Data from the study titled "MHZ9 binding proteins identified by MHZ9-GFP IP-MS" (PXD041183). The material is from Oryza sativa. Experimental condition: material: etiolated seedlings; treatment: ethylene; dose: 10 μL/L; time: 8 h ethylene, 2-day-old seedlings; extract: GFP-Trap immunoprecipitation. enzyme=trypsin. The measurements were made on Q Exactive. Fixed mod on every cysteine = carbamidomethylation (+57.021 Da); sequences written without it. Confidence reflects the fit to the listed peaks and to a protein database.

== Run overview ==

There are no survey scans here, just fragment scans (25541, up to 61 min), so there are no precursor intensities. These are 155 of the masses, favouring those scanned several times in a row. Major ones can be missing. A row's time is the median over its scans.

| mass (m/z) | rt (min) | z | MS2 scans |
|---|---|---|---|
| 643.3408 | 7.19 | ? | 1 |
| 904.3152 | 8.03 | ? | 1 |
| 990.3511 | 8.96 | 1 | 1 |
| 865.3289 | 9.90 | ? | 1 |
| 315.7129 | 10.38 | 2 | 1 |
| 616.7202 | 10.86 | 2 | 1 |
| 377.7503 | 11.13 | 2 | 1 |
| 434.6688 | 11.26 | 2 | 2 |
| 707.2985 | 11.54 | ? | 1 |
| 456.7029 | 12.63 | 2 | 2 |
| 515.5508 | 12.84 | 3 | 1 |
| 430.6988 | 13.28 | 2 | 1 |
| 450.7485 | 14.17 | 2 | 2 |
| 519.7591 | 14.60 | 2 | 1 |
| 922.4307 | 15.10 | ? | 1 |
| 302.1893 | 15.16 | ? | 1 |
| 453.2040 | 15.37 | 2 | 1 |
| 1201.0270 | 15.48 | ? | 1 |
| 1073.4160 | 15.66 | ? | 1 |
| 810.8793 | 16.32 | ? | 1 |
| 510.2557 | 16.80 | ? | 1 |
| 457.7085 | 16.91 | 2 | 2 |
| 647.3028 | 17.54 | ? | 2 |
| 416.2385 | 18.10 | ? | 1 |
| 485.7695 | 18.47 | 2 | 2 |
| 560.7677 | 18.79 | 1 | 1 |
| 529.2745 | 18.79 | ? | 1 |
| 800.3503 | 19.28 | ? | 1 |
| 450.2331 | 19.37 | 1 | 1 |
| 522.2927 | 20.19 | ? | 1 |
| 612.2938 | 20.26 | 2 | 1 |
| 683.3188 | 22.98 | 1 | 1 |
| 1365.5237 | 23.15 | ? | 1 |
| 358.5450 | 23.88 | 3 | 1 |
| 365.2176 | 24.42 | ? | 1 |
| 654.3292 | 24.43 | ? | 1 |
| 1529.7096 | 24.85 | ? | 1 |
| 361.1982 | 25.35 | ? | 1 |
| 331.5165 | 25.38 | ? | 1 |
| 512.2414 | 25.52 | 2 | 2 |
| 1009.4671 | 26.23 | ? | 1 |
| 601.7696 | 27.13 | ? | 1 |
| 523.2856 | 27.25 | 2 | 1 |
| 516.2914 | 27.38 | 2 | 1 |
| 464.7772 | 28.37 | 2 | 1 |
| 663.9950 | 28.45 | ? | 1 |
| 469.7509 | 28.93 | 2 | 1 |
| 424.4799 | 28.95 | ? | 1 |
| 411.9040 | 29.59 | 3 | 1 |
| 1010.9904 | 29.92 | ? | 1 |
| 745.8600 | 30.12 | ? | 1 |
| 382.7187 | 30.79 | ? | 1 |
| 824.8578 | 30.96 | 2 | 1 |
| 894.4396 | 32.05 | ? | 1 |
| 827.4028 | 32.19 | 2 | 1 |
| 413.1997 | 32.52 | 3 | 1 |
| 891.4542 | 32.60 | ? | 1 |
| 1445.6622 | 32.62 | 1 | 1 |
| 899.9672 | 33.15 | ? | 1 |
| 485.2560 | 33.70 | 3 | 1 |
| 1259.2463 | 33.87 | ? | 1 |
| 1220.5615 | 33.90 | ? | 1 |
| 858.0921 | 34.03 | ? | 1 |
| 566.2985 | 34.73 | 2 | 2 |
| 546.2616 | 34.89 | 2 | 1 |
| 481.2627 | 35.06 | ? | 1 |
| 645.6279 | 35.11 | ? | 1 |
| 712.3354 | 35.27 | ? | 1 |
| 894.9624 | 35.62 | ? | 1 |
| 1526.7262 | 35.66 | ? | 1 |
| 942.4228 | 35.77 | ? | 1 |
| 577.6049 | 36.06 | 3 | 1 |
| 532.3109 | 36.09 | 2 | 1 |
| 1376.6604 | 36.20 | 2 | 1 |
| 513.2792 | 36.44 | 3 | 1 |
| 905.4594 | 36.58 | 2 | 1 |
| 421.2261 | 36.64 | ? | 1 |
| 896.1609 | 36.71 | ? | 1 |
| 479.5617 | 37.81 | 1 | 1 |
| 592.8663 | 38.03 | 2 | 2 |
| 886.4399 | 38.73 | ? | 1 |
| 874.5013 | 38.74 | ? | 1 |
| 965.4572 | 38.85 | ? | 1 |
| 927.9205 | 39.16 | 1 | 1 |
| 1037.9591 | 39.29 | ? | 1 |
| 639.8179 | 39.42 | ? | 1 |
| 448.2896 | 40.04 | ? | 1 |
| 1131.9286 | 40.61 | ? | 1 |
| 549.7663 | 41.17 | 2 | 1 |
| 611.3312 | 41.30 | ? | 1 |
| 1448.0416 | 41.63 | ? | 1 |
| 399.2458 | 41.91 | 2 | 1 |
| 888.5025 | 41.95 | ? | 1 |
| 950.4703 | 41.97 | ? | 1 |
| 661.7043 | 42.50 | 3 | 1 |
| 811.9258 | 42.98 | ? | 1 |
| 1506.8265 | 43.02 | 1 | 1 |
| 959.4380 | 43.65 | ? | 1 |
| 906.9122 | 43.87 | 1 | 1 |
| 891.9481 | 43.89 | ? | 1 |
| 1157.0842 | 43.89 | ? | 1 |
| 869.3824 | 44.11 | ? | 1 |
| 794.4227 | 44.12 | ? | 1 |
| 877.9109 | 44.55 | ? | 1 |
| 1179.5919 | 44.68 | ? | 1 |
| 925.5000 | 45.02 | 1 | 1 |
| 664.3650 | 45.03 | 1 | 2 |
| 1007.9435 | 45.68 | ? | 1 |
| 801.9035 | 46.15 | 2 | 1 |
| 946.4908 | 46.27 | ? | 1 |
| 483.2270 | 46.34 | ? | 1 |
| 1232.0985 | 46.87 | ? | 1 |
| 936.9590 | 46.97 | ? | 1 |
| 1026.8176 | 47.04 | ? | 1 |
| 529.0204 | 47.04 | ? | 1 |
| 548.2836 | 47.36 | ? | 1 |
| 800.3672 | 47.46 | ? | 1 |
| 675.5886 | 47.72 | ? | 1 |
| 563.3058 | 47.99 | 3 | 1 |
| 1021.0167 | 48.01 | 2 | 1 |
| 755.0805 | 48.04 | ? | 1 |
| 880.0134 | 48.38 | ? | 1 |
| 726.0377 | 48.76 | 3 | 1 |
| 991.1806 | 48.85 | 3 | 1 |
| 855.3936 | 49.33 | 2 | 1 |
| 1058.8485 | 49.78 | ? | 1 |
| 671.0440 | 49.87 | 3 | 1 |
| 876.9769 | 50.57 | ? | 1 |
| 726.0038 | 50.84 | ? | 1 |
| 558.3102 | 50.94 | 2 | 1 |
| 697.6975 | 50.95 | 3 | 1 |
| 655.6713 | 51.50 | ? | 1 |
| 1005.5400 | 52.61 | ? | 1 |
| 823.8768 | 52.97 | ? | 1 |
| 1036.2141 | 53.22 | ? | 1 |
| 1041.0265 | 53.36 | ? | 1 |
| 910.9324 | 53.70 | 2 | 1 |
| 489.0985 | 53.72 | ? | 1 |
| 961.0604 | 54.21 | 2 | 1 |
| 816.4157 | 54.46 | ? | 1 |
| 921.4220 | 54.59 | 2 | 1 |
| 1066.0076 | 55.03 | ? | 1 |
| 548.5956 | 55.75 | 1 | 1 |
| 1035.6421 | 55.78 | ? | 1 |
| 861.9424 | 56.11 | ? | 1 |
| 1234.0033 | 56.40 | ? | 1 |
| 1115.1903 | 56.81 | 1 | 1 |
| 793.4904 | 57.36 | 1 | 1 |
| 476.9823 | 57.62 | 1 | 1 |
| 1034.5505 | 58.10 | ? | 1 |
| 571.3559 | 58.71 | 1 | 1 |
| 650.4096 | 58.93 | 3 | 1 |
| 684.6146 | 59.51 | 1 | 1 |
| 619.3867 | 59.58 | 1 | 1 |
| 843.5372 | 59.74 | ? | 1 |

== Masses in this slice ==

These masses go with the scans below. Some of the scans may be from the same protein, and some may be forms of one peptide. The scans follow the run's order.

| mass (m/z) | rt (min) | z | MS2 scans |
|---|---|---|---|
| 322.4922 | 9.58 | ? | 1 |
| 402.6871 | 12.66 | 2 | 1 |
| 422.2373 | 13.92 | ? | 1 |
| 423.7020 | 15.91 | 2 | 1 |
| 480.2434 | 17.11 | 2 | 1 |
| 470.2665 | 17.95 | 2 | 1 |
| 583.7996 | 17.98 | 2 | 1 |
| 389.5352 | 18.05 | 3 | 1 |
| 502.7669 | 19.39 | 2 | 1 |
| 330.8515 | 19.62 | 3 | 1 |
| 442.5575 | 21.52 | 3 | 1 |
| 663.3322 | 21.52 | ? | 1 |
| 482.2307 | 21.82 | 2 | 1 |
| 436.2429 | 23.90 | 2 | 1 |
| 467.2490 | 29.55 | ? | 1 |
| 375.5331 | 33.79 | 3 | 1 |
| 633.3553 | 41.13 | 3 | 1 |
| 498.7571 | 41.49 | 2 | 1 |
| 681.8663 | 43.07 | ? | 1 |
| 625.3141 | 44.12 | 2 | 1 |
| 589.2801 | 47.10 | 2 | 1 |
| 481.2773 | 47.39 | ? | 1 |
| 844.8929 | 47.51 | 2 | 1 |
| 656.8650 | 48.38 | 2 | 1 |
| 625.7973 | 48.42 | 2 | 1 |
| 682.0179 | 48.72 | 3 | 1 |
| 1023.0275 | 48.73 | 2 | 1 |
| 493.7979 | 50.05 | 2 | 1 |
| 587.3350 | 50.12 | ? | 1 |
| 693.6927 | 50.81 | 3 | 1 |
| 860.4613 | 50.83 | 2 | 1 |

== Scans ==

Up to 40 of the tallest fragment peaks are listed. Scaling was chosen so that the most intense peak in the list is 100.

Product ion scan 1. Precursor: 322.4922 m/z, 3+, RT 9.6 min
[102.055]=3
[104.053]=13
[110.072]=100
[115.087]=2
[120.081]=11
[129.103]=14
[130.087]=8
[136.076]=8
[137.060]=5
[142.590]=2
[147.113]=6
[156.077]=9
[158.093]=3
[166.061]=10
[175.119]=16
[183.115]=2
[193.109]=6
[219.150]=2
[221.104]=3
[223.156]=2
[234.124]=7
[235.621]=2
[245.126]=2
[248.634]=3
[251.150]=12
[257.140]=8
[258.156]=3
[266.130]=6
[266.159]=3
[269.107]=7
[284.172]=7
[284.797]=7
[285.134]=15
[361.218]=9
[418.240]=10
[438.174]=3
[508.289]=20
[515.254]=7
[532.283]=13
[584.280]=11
Peptide: LHMGGGEHK
How sure: favoured
Protein: Dehydrin (Having alternative splicing products) (OsJ_11951, A0A8J8YNN8), if the peptide is right
Ions assigned:
* 147.113 = y1
* 284.172 = y2
* 142.590 = y2²⁺
* 235.621 = y4²⁺
* 584.280 = y6
* 284.797 = y8³⁺
* 251.150 = b2
* 129.103 = y1-H2O
* 130.087 = y1-NH3
* 266.159 = y2-H2O
* 223.156 = a2
* 269.107 = int(HM)
* 102.055 = E immonium
* 104.053 = M immonium
* 110.072 = H immonium

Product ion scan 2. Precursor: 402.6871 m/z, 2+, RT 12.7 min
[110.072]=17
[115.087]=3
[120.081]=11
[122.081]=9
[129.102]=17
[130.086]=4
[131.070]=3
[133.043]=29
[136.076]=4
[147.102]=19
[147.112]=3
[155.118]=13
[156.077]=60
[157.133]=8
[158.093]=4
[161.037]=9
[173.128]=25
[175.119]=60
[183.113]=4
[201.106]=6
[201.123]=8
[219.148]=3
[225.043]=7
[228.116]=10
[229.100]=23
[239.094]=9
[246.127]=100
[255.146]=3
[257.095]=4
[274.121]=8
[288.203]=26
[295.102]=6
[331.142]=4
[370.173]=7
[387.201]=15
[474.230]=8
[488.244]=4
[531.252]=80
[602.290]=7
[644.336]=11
Peptide: CLGSPDR
How sure: secure
Protein: V-type proton ATPase catalytic subunit A (Os06g0662000, Q654B4)
Ions assigned:
* 175.119 = y1
* 387.201 = y3
* 474.230 = y4
* 531.252 = y5
* 644.336 = y6
* 274.121 = b2
* 331.142 = b3
* 158.093 = y1-NH3
* 370.173 = y3-NH3
* 133.043 = a1
* 246.127 = a2

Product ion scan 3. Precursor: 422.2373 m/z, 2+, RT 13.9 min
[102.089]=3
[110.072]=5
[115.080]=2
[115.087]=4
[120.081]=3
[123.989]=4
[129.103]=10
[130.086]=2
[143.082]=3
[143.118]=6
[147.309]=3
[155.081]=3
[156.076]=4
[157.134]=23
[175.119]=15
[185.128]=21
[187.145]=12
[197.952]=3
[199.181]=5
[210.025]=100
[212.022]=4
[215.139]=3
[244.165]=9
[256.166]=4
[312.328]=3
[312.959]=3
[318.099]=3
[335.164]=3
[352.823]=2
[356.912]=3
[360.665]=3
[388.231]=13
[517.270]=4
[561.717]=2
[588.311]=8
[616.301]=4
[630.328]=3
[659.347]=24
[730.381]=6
Peptide: IAAAEAAAR
How sure: secure
Protein: Os01g0179300 protein (Os01g0179300, A0A0P0UYV5)
Ions assigned:
* 175.119 = y1
* 388.231 = y4
* 517.270 = y5
* 588.311 = y6
* 659.347 = y7
* 730.381 = y8
* 185.128 = b2
* 256.166 = b3
* 157.134 = a2

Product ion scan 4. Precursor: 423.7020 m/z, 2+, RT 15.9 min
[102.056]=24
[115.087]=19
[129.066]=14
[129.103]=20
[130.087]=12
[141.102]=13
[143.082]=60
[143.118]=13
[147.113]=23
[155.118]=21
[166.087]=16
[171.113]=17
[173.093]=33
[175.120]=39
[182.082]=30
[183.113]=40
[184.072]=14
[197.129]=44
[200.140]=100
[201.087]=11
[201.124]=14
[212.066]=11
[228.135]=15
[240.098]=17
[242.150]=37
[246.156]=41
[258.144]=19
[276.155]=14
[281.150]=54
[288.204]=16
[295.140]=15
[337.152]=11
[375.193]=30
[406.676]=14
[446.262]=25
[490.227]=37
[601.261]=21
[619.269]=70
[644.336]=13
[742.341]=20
Peptide: NLEDEAR
How sure: secure
Protein: V-type proton ATPase catalytic subunit A (Os06g0662000, Q654B4)
Ions assigned:
* 175.120 = y1
* 246.156 = y2
* 490.227 = y4
* 619.269 = y5
* 228.135 = b2
* 601.261 = y5-H2O
* 200.140 = a2
* 102.056 = E immonium

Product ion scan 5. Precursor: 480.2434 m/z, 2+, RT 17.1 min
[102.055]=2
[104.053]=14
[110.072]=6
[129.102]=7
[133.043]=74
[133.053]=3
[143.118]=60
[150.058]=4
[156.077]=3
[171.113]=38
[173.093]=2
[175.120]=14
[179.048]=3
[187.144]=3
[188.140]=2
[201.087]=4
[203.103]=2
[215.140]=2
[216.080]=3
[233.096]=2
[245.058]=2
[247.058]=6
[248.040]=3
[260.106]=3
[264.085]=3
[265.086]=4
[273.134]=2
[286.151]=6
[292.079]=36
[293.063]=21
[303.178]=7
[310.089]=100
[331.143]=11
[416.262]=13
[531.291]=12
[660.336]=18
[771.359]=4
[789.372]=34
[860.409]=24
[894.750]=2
Peptide: VAEEDLQR
How sure: secure
Protein: T-complex protein 1 subunit eta (OsJ_22426, Q655B2)
Ions assigned:
* 175.120 = y1
* 303.178 = y2
* 416.262 = y3
* 531.291 = y4
* 660.336 = y5
* 789.372 = y6
* 860.409 = y7
* 171.113 = b2
* 286.151 = y2-NH3
* 771.359 = y6-H2O
* 143.118 = a2
* 173.093 = int(AE-CO)
* 201.087 = int(AE)
* 102.055 = E immonium

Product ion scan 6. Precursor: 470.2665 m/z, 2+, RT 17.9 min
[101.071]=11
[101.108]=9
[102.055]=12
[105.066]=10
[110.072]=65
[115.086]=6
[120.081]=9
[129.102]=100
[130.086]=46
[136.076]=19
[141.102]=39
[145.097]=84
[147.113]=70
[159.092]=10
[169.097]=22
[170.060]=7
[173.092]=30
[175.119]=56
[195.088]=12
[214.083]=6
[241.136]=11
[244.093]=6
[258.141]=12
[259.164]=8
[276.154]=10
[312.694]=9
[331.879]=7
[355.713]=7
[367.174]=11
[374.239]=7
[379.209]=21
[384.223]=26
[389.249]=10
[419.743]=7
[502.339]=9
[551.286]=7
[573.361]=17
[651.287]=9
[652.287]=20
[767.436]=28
Peptide: TAGHLAIEK
How sure: secure
Protein: T-complex protein 1 subunit eta (OsJ_22426, Q655B2)
Ions assigned:
* 147.113 = y1
* 276.154 = y2
* 573.361 = y5
* 355.713 = y6²⁺
* 767.436 = y7
* 384.223 = y7²⁺
* 419.743 = y8²⁺
* 173.092 = b2
* 367.174 = b4
* 551.286 = b6
* 129.102 = y1-H2O
* 130.086 = y1-NH3
* 258.141 = y2-H2O
* 145.097 = a2
* 195.088 = int(GH)
* 379.209 = int(AGHL)
* 101.108 = K immonium
* 102.055 = E immonium
* 110.072 = H immonium

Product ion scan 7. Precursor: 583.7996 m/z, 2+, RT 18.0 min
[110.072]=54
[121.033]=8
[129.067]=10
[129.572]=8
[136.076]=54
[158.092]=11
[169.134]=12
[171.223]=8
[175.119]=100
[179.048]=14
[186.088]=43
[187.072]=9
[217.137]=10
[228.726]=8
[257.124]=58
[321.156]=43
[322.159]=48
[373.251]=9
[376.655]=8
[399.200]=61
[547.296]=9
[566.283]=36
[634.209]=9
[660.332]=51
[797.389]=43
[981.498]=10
Peptide: GQALHGDDVVR
How sure: secure
Protein: Annexin (OsJ_18375, B9FHU8)
Ions assigned:
* 175.119 = y1
* 373.251 = y3
* 660.332 = y6
* 797.389 = y7
* 399.200 = y7²⁺
* 981.498 = y9
* 186.088 = b2
* 257.124 = b3
* 322.159 = y6-NH3²⁺
* 158.092 = a2
* 110.072 = H immonium

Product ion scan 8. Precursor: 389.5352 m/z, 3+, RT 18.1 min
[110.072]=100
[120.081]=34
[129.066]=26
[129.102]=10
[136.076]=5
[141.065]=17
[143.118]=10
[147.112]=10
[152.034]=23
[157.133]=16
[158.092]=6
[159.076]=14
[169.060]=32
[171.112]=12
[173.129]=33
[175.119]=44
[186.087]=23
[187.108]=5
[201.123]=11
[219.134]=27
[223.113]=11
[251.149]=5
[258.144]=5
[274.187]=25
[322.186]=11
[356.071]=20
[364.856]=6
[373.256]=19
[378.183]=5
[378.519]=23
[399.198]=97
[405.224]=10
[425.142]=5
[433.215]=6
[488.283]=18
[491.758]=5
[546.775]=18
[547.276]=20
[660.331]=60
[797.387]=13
Same neutral mass as scan 7, at another charge and at about the same time. Recurring here: scan 7's b2, y1, y3, y6, y7 and y7²⁺.
Peptide: GQALHGDDVVR
How sure: secure
Protein: Annexin (OsJ_18375, B9FHU8)
Ions assigned:
* 175.119 = y1
* 274.187 = y2
* 373.256 = y3
* 488.283 = y4
* 660.331 = y6
* 797.387 = y7
* 399.198 = y7²⁺
* 186.087 = b2
* 546.775 = y10-NH3²⁺
* 169.060 = b2-NH3
* 158.092 = a2
* 251.149 = int(LH)
* 322.186 = int(ALH)
* 425.142 = int(HGDD)
* 110.072 = H immonium
* 547.276 = y10-NH3²⁺ isotope

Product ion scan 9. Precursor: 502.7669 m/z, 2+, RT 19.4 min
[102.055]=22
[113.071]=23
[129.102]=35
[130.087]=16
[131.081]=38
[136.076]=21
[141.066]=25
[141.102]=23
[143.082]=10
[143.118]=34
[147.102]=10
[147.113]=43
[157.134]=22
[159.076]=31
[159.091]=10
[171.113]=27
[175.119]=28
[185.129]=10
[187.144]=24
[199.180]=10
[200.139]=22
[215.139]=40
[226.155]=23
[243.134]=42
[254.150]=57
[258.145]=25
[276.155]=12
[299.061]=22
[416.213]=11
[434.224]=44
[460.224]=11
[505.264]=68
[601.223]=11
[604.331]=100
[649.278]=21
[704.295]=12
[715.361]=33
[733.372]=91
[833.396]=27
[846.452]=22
Peptide: GTIEVAGTEK
How sure: secure
Protein: Fructose-bisphosphate aldolase 1, cytoplasmic (FBA1, P17784)
Ions assigned:
* 147.113 = y1
* 276.155 = y2
* 434.224 = y4
* 505.264 = y5
* 604.331 = y6
* 733.372 = y7
* 846.452 = y8
* 159.076 = b2
* 129.102 = y1-H2O
* 130.087 = y1-NH3
* 258.145 = y2-H2O
* 416.213 = y4-H2O
* 715.361 = y7-H2O
* 141.066 = b2-H2O
* 254.150 = b3-H2O
* 131.081 = a2
* 143.118 = int(VA-CO)
* 171.113 = int(VA)
* 187.144 = int(TI-CO)
* 215.139 = int(TI)
* 243.134 = int(IE)
* 102.055 = E immonium

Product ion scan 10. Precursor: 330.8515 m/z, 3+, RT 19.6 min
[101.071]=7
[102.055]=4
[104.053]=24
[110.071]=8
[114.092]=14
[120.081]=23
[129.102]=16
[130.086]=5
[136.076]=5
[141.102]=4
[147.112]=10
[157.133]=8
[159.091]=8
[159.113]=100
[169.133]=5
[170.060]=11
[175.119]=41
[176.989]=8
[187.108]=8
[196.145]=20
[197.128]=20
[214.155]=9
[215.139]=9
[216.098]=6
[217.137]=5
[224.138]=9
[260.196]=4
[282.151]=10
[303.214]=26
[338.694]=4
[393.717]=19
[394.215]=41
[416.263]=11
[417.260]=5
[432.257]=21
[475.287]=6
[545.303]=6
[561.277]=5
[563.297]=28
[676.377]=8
Peptide: SVQLMEKR
How sure: secure
Protein: Complement C3 (C3, Q2UVX4, Bos taurus), a common contaminant
Ions assigned:
* 175.119 = y1
* 303.214 = y2
* 432.257 = y3
* 563.297 = y4
* 282.151 = y4²⁺
* 676.377 = y5
* 338.694 = y5²⁺
* 187.108 = b2
* 393.717 = y6-H2O²⁺
* 159.113 = a2
* 101.071 = Q immonium
* 102.055 = E immonium
* 104.053 = M immonium

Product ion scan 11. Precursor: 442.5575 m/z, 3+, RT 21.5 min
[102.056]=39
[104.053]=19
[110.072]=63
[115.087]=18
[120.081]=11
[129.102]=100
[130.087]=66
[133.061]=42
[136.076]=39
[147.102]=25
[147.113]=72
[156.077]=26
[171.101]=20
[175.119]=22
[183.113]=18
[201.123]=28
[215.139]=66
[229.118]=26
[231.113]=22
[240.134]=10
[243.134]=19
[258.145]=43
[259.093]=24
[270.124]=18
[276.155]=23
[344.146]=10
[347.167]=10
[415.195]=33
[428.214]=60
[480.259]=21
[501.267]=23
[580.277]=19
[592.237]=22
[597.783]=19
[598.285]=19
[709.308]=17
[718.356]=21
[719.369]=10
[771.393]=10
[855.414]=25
Peptide: LEEVHDEVVEK
How sure: secure
Protein: 3-hydroxyisobutyryl-CoA hydrolase (LOC_Os12g16350, Q2QUG4)
Ions assigned:
* 147.113 = y1
* 276.155 = y2
* 718.356 = y6
* 855.414 = y7
* 428.214 = y7²⁺
* 243.134 = b2
* 129.102 = y1-H2O
* 130.087 = y1-NH3
* 258.145 = y2-H2O
* 597.783 = y10-H2O²⁺
* 215.139 = a2
* 201.123 = int(EV-CO)
* 229.118 = int(EV)
* 259.093 = int(EE)
* 344.146 = int(DEV)
* 102.056 = E immonium
* 110.072 = H immonium
* 598.285 = y10-H2O²⁺ isotope

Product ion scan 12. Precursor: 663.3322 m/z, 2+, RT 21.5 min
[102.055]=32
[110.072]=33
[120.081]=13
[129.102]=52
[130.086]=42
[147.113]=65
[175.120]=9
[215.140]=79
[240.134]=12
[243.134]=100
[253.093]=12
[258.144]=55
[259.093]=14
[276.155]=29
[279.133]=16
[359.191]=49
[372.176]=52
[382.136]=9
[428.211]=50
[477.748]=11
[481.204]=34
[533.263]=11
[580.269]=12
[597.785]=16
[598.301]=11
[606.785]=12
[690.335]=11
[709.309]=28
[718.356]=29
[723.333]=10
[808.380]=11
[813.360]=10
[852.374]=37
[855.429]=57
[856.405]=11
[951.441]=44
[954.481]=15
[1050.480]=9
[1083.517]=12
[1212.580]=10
Same neutral mass as scan 11, in a different charge state and at about the same time. Shared peaks include scan 11's b2, y1, y2, y6, y7 and y7²⁺.
Peptide: LEEVHDEVVEK
How sure: secure
Protein: 3-hydroxyisobutyryl-CoA hydrolase (LOC_Os12g16350, Q2QUG4)
Ions assigned:
* 147.113 = y1
* 276.155 = y2
* 718.356 = y6
* 855.429 = y7
* 428.211 = y7²⁺
* 954.481 = y8
* 477.748 = y8²⁺
* 1083.517 = y9
* 1212.580 = y10
* 606.785 = y10²⁺
* 243.134 = b2
* 372.176 = b3
* 723.333 = b6
* 852.374 = b7
* 951.441 = b8
* 129.102 = y1-H2O
* 130.086 = y1-NH3
* 258.144 = y2-H2O
* 533.263 = y9-H2O²⁺
* 597.785 = y10-H2O²⁺
* 215.140 = a2
* 253.093 = int(HD)
* 259.093 = int(EE)
* 382.136 = int(HDE)
* 481.204 = int(EVHD)
* 102.055 = E immonium
* 110.072 = H immonium

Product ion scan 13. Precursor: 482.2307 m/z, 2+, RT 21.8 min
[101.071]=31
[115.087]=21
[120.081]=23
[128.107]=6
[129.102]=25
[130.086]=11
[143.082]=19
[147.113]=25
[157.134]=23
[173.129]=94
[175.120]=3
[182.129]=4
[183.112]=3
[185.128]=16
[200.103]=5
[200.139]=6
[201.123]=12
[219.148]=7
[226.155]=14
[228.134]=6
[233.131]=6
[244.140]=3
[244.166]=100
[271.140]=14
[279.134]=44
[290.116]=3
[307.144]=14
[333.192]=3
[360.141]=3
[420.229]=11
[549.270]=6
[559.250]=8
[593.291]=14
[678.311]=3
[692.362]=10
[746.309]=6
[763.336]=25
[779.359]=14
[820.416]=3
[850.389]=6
Peptide: SINNDSWK
How sure: probable
Protein: 3-hydroxyisobutyryl-CoA hydrolase (LOC_Os12g16350, Q2QUG4)
Ions assigned:
* 147.113 = y1
* 333.192 = y2
* 763.336 = y6
* 201.123 = b2
* 129.102 = y1-H2O
* 130.086 = y1-NH3
* 746.309 = y6-NH3
* 183.112 = b2-H2O
* 173.129 = a2

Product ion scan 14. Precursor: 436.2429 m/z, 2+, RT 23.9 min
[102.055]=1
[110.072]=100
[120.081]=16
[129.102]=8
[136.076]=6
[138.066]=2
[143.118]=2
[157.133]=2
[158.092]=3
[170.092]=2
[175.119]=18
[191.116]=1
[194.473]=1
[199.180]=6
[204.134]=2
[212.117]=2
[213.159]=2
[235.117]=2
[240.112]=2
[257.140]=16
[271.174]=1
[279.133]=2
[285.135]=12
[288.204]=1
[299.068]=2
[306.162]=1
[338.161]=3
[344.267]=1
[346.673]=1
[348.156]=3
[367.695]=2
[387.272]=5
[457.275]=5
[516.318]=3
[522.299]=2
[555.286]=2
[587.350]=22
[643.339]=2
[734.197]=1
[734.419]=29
Peptide: HFAEVIR
How sure: secure
Protein: Annexin (OsJ_18375, B9FHU8)
Ions assigned:
* 175.119 = y1
* 288.204 = y2
* 387.272 = y3
* 516.318 = y4
* 587.350 = y5
* 734.419 = y6
* 285.135 = b2
* 158.092 = y1-NH3
* 271.174 = y2-NH3
* 338.161 = b3-H2O
* 257.140 = a2
* 213.159 = int(VI)
* 348.156 = int(FAE)
* 102.055 = E immonium
* 110.072 = H immonium
* 120.081 = F immonium

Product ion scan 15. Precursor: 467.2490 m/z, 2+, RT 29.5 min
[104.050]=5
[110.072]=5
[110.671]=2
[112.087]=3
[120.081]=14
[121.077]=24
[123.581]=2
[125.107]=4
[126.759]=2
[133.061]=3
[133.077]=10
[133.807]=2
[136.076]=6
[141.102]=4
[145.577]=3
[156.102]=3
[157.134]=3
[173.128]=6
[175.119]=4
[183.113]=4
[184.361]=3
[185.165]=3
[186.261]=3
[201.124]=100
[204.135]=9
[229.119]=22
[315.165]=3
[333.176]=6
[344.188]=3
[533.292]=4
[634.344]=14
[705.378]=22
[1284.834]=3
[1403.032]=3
Peptide: DLATSIEGK
How sure: secure
Protein: T-complex protein 1 subunit eta (OsJ_22426, Q655B2)
Ions assigned:
* 204.135 = y2
* 333.176 = y3
* 533.292 = y5
* 634.344 = y6
* 705.378 = y7
* 229.119 = b2
* 315.165 = y3-H2O
* 344.188 = y7-H2O²⁺
* 201.124 = a2

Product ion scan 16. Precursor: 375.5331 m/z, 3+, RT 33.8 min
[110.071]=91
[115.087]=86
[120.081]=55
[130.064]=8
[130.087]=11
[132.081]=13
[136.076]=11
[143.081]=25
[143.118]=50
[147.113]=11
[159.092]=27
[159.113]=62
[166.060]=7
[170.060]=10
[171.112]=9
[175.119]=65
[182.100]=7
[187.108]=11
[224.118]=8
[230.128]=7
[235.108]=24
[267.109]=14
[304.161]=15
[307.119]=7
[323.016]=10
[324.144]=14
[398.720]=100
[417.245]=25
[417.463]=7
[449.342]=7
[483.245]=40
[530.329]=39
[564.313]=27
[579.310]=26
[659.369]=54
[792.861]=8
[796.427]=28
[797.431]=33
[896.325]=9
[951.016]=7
Peptide: AAWHELIER
How sure: secure
Protein: dihydropyrimidine dehydrogenase (NADP(+)) (Os02g0736400, A0A0A0QMT3)
Ions assigned:
* 175.119 = y1
* 304.161 = y2
* 417.245 = y3
* 530.329 = y4
* 659.369 = y5
* 796.427 = y6
* 398.720 = y6²⁺
* 143.081 = b2
* 483.245 = y7-NH3²⁺
* 115.087 = a2
* 267.109 = int(HE)
* 324.144 = int(WH)
* 110.071 = H immonium
* 159.092 = W immonium

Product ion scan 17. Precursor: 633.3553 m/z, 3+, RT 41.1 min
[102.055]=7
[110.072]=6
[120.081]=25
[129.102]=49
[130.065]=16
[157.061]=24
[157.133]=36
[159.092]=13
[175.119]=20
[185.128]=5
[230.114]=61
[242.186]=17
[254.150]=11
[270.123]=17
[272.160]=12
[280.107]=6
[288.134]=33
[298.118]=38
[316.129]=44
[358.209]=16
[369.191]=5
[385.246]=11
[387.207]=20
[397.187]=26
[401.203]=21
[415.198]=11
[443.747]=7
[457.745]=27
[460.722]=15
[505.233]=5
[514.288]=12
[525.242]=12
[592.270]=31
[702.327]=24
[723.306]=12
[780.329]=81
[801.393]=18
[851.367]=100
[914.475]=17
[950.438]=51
Peptide: ALNEHHVLLEGTLLKPN
How sure: probable
Protein: Fructose-bisphosphate aldolase 1, cytoplasmic (FBA1, P17784) (or a close relative)
Ions assigned:
* 230.114 = y2
* 358.209 = y3
* 185.128 = b2
* 702.327 = b6
* 801.393 = b7
* 401.203 = b7²⁺
* 914.475 = b8
* 457.745 = b8²⁺
* 514.288 = b9²⁺
* 157.133 = a2
* 254.150 = int(GTL-H2O)
* 272.160 = int(GTL)
* 385.246 = int(GTLL)
* 102.055 = E immonium
* 110.072 = H immonium

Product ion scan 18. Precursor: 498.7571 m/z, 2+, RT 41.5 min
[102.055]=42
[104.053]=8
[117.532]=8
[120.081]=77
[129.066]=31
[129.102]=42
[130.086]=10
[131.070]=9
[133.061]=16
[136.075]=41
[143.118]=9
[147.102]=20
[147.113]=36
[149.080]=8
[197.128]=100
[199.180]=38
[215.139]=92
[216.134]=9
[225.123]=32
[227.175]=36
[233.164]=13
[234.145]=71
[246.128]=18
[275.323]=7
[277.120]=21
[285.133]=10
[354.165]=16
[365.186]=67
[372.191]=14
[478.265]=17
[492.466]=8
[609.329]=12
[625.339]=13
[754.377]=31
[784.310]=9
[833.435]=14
Peptide: EIEFIMSK
How sure: secure
Protein: Ribulose bisphosphate carboxylase small subunit, chloroplastic (RBCS, Q67UV8)
Ions assigned:
* 147.113 = y1
* 234.145 = y2
* 365.186 = y3
* 478.265 = y4
* 625.339 = y5
* 754.377 = y6
* 129.102 = y1-H2O
* 130.086 = y1-NH3
* 216.134 = y2-H2O
* 225.123 = b2-H2O
* 354.165 = b3-H2O
* 102.055 = a1
* 215.139 = a2
* 277.120 = int(EF)
* 104.053 = M immonium
* 120.081 = F immonium

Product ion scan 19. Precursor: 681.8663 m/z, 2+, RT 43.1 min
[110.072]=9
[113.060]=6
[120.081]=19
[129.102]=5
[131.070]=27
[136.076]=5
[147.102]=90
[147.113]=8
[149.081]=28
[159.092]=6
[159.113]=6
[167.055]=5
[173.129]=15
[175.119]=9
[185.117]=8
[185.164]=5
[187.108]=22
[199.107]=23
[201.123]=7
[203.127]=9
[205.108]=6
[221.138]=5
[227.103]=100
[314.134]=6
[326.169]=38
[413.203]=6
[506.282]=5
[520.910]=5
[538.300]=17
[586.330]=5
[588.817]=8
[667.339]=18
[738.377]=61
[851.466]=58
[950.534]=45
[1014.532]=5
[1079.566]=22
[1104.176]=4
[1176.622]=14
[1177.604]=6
Peptide: VSPEVIAEYTVR
How sure: secure
Protein: Fructose-bisphosphate aldolase 1, cytoplasmic (FBA1, P17784)
Ions assigned:
* 175.119 = y1
* 538.300 = y4
* 667.339 = y5
* 738.377 = y6
* 851.466 = y7
* 950.534 = y8
* 1079.566 = y9
* 1176.622 = y10
* 588.817 = y10²⁺
* 187.108 = b2
* 413.203 = b4
* 159.113 = a2
* 314.134 = int(SPE)
* 326.169 = int(PEV)
* 136.076 = Y immonium

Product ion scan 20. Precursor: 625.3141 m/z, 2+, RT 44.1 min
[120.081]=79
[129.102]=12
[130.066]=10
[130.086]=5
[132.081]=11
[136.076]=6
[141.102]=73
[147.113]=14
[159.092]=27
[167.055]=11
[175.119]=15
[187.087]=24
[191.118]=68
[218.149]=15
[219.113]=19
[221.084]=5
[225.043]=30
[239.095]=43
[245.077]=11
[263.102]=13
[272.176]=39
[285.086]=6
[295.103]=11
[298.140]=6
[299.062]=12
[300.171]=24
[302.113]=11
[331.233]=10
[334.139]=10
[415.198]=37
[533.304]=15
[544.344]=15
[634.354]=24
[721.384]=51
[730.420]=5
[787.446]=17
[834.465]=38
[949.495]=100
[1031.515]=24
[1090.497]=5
Peptide: AFDEGWGGVIAK
How sure: secure
Protein: dihydropyrimidine dehydrogenase (NADP(+)) (Os02g0736400, A0A0A0QMT3)
Ions assigned:
* 147.113 = y1
* 218.149 = y2
* 331.233 = y3
* 544.344 = y6
* 730.420 = y7
* 787.446 = y8
* 1031.515 = y10
* 219.113 = b2
* 334.139 = b3
* 129.102 = y1-H2O
* 130.086 = y1-NH3
* 191.118 = a2
* 120.081 = F immonium
* 159.092 = W immonium

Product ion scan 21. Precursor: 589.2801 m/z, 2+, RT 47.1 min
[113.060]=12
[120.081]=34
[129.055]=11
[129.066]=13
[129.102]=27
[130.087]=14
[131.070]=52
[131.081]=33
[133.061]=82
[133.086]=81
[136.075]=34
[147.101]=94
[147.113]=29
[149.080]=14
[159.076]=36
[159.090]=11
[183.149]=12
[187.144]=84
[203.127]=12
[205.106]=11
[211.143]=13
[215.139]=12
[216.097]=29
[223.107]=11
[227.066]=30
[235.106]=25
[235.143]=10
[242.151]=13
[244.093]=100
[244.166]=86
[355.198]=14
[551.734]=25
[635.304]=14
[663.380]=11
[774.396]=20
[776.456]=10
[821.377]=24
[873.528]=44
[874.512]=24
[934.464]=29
Peptide: DQLWDFEPK
How sure: probable
Protein: V-type proton ATPase catalytic subunit A (Os06g0662000, Q654B4)
Ions assigned:
* 147.113 = y1
* 244.166 = y2
* 635.304 = y5
* 821.377 = y6
* 934.464 = y7
* 244.093 = b2
* 129.102 = y1-H2O
* 130.087 = y1-NH3
* 355.198 = y3-H2O
* 227.066 = b2-NH3
* 216.097 = a2
* 120.081 = F immonium
* 159.090 = W immonium

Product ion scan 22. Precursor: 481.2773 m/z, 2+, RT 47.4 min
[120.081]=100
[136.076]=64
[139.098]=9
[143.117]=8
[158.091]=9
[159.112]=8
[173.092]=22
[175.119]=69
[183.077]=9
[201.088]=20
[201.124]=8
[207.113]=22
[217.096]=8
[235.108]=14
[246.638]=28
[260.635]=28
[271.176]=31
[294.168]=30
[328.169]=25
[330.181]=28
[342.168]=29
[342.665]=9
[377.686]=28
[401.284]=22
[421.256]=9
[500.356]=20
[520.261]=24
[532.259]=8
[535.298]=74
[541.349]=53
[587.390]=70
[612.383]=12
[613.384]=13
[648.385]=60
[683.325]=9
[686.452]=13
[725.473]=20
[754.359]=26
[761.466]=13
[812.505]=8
Peptide: EALLNVFR
How sure: secure
Protein: Succinate dehydrogenase subunit 5, mitochondrial (SDH5, Q0JDA2)
Ions assigned:
* 175.119 = y1
* 421.256 = y3
* 535.298 = y4
* 648.385 = y5
* 761.466 = y6
* 201.088 = b2
* 158.091 = y1-NH3
* 183.077 = b2-H2O
* 173.092 = a2
* 120.081 = F immonium

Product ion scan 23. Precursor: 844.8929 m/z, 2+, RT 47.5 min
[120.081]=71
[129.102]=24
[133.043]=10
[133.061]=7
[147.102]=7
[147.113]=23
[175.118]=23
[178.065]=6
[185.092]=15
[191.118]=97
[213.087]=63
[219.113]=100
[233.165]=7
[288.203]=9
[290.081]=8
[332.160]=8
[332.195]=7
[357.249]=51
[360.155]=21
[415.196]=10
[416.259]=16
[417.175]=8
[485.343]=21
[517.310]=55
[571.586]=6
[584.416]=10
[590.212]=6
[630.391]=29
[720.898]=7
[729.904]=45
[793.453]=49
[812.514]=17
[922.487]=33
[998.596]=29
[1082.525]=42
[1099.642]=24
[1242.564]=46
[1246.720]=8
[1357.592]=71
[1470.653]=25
Peptide: AFLDCCEYITQLR
How sure: secure
Protein: Complement C3 (C3, Q2UVX4, Bos taurus), a common contaminant
Ions assigned:
* 175.118 = y1
* 288.203 = y2
* 416.259 = y3
* 517.310 = y4
* 630.391 = y5
* 793.453 = y6
* 922.487 = y7
* 1082.525 = y8
* 1242.564 = y9
* 1357.592 = y10
* 1470.653 = y11
* 219.113 = b2
* 332.195 = b3
* 191.118 = a2
* 290.081 = int(CE)
* 120.081 = F immonium
* 133.043 = C(cam) immonium

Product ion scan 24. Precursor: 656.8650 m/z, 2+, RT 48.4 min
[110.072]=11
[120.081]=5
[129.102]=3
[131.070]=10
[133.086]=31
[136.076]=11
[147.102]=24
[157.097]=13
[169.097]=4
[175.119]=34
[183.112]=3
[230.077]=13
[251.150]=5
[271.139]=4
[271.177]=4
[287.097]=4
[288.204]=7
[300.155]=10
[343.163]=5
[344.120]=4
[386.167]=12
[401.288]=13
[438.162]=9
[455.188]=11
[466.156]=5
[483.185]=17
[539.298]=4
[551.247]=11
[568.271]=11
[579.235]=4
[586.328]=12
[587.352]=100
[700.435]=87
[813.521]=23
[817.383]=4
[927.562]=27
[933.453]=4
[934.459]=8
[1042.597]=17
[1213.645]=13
Peptide: VGNDNLIGEIIR
How sure: secure
Protein: V-type proton ATPase catalytic subunit A (Os06g0662000, Q654B4)
Ions assigned:
* 175.119 = y1
* 288.204 = y2
* 401.288 = y3
* 587.352 = y5
* 700.435 = y6
* 813.521 = y7
* 927.562 = y8
* 1042.597 = y9
* 1213.645 = y11
* 157.097 = b2
* 271.139 = b3
* 386.167 = b4
* 271.177 = y2-NH3
* 483.185 = b5-NH3
* 129.102 = a2
* 230.077 = int(ND)
* 287.097 = int(GND)
* 300.155 = int(IGE)
* 343.163 = int(DNL)
* 344.120 = int(NDN)

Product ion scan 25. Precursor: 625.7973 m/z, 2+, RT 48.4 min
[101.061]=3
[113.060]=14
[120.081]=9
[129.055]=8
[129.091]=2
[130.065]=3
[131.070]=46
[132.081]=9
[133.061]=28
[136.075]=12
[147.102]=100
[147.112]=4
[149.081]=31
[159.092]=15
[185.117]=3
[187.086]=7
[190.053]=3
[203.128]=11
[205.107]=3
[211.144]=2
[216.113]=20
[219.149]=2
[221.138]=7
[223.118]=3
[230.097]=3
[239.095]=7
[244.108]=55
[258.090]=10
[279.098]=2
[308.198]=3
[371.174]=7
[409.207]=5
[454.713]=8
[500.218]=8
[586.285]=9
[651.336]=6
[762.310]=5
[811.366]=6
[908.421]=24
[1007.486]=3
Peptide: GWVPCLEFDK
How sure: secure
Protein: Ribulose bisphosphate carboxylase small subunit, chloroplastic (RBCS, Q67UV8)
Ions assigned:
* 147.112 = y1
* 409.207 = y3
* 651.336 = y5
* 811.366 = y6
* 908.421 = y7
* 454.713 = y7²⁺
* 1007.486 = y8
* 244.108 = b2
* 216.113 = a2
* 371.174 = int(PCL)
* 500.218 = int(PCLE)
* 762.310 = int(PCLEFD)
* 120.081 = F immonium
* 159.092 = W immonium

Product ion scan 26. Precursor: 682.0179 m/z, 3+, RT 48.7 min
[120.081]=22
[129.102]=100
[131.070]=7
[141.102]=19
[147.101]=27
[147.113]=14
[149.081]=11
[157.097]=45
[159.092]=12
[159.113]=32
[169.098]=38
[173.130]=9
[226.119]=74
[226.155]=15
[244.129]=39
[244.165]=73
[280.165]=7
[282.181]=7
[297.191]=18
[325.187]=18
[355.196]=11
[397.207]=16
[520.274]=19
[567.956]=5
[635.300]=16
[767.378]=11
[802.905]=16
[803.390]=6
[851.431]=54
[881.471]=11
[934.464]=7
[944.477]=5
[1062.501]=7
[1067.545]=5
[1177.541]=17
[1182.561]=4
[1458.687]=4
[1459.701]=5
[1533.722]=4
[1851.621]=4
Against scan 21, the neutral mass is about 866.49 Da heavier. Recurring here: scan 21's y1, y2, y5 and y7.
Peptide: GVSVPALDKDQLWDFEPK
How sure: secure
Protein: V-type proton ATPase catalytic subunit A (Os06g0662000, Q654B4)
Ions assigned:
* 147.113 = y1
* 244.165 = y2
* 520.274 = y4
* 635.300 = y5
* 934.464 = y7
* 1177.541 = y9
* 767.378 = y12²⁺
* 802.905 = y13²⁺
* 851.431 = y14²⁺
* 944.477 = y16²⁺
* 157.097 = b2
* 244.129 = b3
* 226.155 = y2-H2O
* 355.196 = y3-H2O
* 226.119 = b3-H2O
* 325.187 = b4-H2O
* 129.102 = a2
* 141.102 = int(PA-CO)
* 169.098 = int(PA)
* 282.181 = int(PAL)
* 397.207 = int(PALD)
* 120.081 = F immonium
* 159.092 = W immonium

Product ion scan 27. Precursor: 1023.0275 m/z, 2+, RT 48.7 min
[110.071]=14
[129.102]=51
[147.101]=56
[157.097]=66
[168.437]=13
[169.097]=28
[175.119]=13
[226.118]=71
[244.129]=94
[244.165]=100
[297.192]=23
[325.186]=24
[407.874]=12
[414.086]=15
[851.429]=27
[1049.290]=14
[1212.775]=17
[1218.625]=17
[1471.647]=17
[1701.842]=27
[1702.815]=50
Peptide: GVSVPALDKDQLWDFEPK via the M+1 peak
How sure: uncertain
Protein: V-type proton ATPase catalytic subunit A (Os06g0662000, Q654B4), if the peptide is right
Ions assigned:
* 244.165 = y2
* 1701.842 = y14
* 851.429 = y14²⁺
* 157.097 = b2
* 244.129 = b3
* 226.118 = b3-H2O
* 325.186 = b4-H2O
* 129.102 = a2
* 169.097 = int(PA)

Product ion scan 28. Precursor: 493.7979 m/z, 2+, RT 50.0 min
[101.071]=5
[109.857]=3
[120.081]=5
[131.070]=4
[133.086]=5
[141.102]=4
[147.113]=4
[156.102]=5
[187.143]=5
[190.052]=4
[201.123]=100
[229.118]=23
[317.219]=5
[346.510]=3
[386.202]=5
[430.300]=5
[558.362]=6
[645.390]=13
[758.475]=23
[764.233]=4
Peptide: LDLQSLGIK
How sure: favoured
Next best: LDLLLSQGK (outside chance)
Another sequence also explains some of the peaks.
Protein: Transposon protein (OSJNBa0014G15.16, Q8W331), if the peptide is right
Ions assigned, assuming the first:
* 147.113 = y1
* 317.219 = y3
* 430.300 = y4
* 645.390 = y6
* 758.475 = y7
* 229.118 = b2
* 201.123 = a2
* 386.202 = int(QSLG)
* 101.071 = Q immonium

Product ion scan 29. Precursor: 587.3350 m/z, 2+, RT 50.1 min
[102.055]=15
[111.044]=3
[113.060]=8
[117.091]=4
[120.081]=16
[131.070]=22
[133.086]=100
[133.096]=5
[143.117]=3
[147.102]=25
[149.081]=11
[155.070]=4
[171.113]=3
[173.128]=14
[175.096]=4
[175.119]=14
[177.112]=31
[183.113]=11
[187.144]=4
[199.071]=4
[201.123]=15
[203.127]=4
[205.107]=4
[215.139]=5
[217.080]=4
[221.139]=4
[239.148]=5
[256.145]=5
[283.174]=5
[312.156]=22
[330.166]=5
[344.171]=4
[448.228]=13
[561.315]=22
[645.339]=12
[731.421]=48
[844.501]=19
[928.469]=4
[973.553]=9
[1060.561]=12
Peptide: LSELGILSWR
How sure: secure
Protein: Acireductone dioxygenase 2 (ARD2, Q10RE5)
Ions assigned:
* 175.119 = y1
* 448.228 = y3
* 561.315 = y4
* 731.421 = y6
* 844.501 = y7
* 973.553 = y8
* 1060.561 = y9
* 201.123 = b2
* 330.166 = b3
* 344.171 = y2-NH3
* 183.113 = b2-H2O
* 312.156 = b3-H2O
* 173.128 = a2
* 102.055 = E immonium

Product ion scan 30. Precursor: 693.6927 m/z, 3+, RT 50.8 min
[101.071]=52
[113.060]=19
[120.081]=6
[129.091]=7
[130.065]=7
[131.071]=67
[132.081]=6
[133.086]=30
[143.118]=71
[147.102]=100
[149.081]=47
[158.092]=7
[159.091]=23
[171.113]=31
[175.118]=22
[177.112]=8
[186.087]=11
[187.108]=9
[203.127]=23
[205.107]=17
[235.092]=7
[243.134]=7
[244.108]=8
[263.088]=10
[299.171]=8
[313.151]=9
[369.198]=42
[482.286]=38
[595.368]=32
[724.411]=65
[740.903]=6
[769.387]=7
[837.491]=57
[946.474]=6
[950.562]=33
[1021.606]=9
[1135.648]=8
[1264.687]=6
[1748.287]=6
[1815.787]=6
Peptide: AVQGWGTDENALIEILGHR
How sure: secure
Protein: Annexin (OsJ_18375, B9FHU8)
Ions assigned:
* 175.118 = y1
* 369.198 = y3
* 482.286 = y4
* 595.368 = y5
* 724.411 = y6
* 837.491 = y7
* 950.562 = y8
* 1021.606 = y9
* 1135.648 = y10
* 1264.687 = y11
* 740.903 = y13²⁺
* 769.387 = y14²⁺
* 171.113 = b2
* 299.171 = b3
* 158.092 = y1-NH3
* 946.474 = y17-NH3²⁺
* 143.118 = a2
* 186.087 = int(QG)
* 243.134 = int(IE)
* 244.108 = int(GW)
* 101.071 = Q immonium
* 159.091 = W immonium

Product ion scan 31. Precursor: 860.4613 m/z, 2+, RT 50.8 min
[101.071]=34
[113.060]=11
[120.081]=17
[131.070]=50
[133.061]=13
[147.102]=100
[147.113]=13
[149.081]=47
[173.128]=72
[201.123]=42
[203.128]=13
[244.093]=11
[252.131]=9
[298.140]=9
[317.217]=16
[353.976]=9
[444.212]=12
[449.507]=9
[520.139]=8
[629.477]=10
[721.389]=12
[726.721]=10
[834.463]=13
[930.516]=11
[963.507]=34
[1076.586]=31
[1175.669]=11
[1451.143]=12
Peptide: SLQDTVLELEFQGIK
How sure: secure
Protein: V-type proton ATPase catalytic subunit A (Os06g0662000, Q654B4)
Ions assigned:
* 147.113 = y1
* 317.217 = y3
* 721.389 = y6
* 834.463 = y7
* 963.507 = y8
* 1076.586 = y9
* 1175.669 = y10
* 201.123 = b2
* 444.212 = b4
* 173.128 = a2
* 244.093 = int(QD)
* 101.071 = Q immonium
* 120.081 = F immonium

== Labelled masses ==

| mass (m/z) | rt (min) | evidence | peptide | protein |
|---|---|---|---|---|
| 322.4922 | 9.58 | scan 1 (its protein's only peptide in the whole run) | LHMGGGEHK (uncertain) | Dehydrin (Having alternative splicing products) (A0A8J8YNN8), if the peptide is right (rests on one peptide) |
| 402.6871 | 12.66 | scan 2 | CLGSPDR | V-type proton ATPase catalytic subunit A (Q654B4) |
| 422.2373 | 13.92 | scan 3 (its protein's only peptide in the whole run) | IAAAEAAAR | Os01g0179300 protein (A0A0P0UYV5) (rests on one peptide) |
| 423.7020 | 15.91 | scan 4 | NLEDEAR | V-type proton ATPase catalytic subunit A (Q654B4) |
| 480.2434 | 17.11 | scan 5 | VAEEDLQR | T-complex protein 1 subunit eta (Q655B2) |
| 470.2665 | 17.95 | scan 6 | TAGHLAIEK | T-complex protein 1 subunit eta (Q655B2) |
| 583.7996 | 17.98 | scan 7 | GQALHGDDVVR | Annexin (B9FHU8) |
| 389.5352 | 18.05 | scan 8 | GQALHGDDVVR | Annexin (B9FHU8) |
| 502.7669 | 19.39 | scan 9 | GTIEVAGTEK | FBA1 |
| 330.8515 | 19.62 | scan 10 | SVQLMEKR | C3 of Bos taurus, a contaminant |
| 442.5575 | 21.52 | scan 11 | LEEVHDEVVEK | 3-hydroxyisobutyryl-CoA hydrolase (Q2QUG4) |
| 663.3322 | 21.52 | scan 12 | LEEVHDEVVEK | 3-hydroxyisobutyryl-CoA hydrolase (Q2QUG4) |
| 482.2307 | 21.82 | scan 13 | SINNDSWK | 3-hydroxyisobutyryl-CoA hydrolase (Q2QUG4) |
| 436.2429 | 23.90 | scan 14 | HFAEVIR | Annexin (B9FHU8) |
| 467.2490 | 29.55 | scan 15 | DLATSIEGK | T-complex protein 1 subunit eta (Q655B2) |
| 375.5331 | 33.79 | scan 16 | AAWHELIER | dihydropyrimidine dehydrogenase (NADP(+)) (A0A0A0QMT3) |
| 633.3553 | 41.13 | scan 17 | ALNEHHVLLEGTLLKPN | FBA1 (or a close relative) |
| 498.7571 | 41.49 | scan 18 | EIEFIMSK | RBCS |
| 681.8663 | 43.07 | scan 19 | VSPEVIAEYTVR | FBA1 |
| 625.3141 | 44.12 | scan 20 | AFDEGWGGVIAK | dihydropyrimidine dehydrogenase (NADP(+)) (A0A0A0QMT3) |
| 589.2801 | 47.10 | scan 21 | DQLWDFEPK | V-type proton ATPase catalytic subunit A (Q654B4) |
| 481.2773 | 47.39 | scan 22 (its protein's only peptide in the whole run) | EALLNVFR | SDH5 (rests on one peptide) |
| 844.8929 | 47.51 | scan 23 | AFLDCCEYITQLR | C3 of Bos taurus, a contaminant |
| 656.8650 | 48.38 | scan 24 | VGNDNLIGEIIR | V-type proton ATPase catalytic subunit A (Q654B4) |
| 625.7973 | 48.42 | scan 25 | GWVPCLEFDK | RBCS |
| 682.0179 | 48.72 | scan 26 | GVSVPALDKDQLWDFEPK | V-type proton ATPase catalytic subunit A (Q654B4) |
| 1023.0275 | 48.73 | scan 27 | GVSVPALDKDQLWDFEPK via the M+1 peak (uncertain) | V-type proton ATPase catalytic subunit A (Q654B4), if the peptide is right |
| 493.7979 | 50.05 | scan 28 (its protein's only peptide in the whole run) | LDLQSLGIK (uncertain) | Transposon protein (Q8W331), if the peptide is right (rests on one peptide) |
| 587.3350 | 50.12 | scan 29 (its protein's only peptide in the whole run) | LSELGILSWR | ARD2 (rests on one peptide) |
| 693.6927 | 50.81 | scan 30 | AVQGWGTDENALIEILGHR | Annexin (B9FHU8) |
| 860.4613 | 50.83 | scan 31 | SLQDTVLELEFQGIK | V-type proton ATPase catalytic subunit A (Q654B4) |

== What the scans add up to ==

- Scans 2, 4, 21, 24, 26 and 31: 6 peptides of V-type proton ATPase catalytic subunit A (Os06g0662000, Q654B4). These scans cover residues 45-56, 121-138, 185-199, 394-400 and 614-620 of its 620 residues. Scan 27 may belong here too.
- Scans 5, 6 and 15: 3 peptides of T-complex protein 1 subunit eta (OsJ_22426, Q655B2). These scans cover residues 130-138, 141-149 and 317-324 of its 560 residues.
- Scans 7, 8, 14 and 30: 3 peptides of Annexin (OsJ_18375, B9FHU8). These scans cover residues 227-245, 393-403 and 457-463 of its 527 residues.
- Scans 9, 17 and 19: 3 peptides of Fructose-bisphosphate aldolase 1, cytoplasmic (FBA1, P17784). These scans cover residues 107-116, 211-227 and 238-249 of its 358 residues. 1 of the peptides could also come from a close relative.
- Scans 10 and 23: 2 peptides of Complement C3 (C3, Q2UVX4, Bos taurus), a common contaminant. These scans cover residues 670-677 and 721-733 of its 1661 residues.
- Scans 11, 12 and 13: 2 peptides of 3-hydroxyisobutyryl-CoA hydrolase (LOC_Os12g16350, Q2QUG4). These scans cover residues 312-319 and 575-585 of its 614 residues.
- Scans 16 and 20: 2 peptides of dihydropyrimidine dehydrogenase (NADP(+)) (Os02g0736400, A0A0A0QMT3). These scans cover residues 70-81 and 156-164 of its 414 residues.
- Scans 18 and 25: 2 peptides of Ribulose bisphosphate carboxylase small subunit, chloroplastic (RBCS, Q67UV8). These scans cover residues 79-96 of its 183 residues.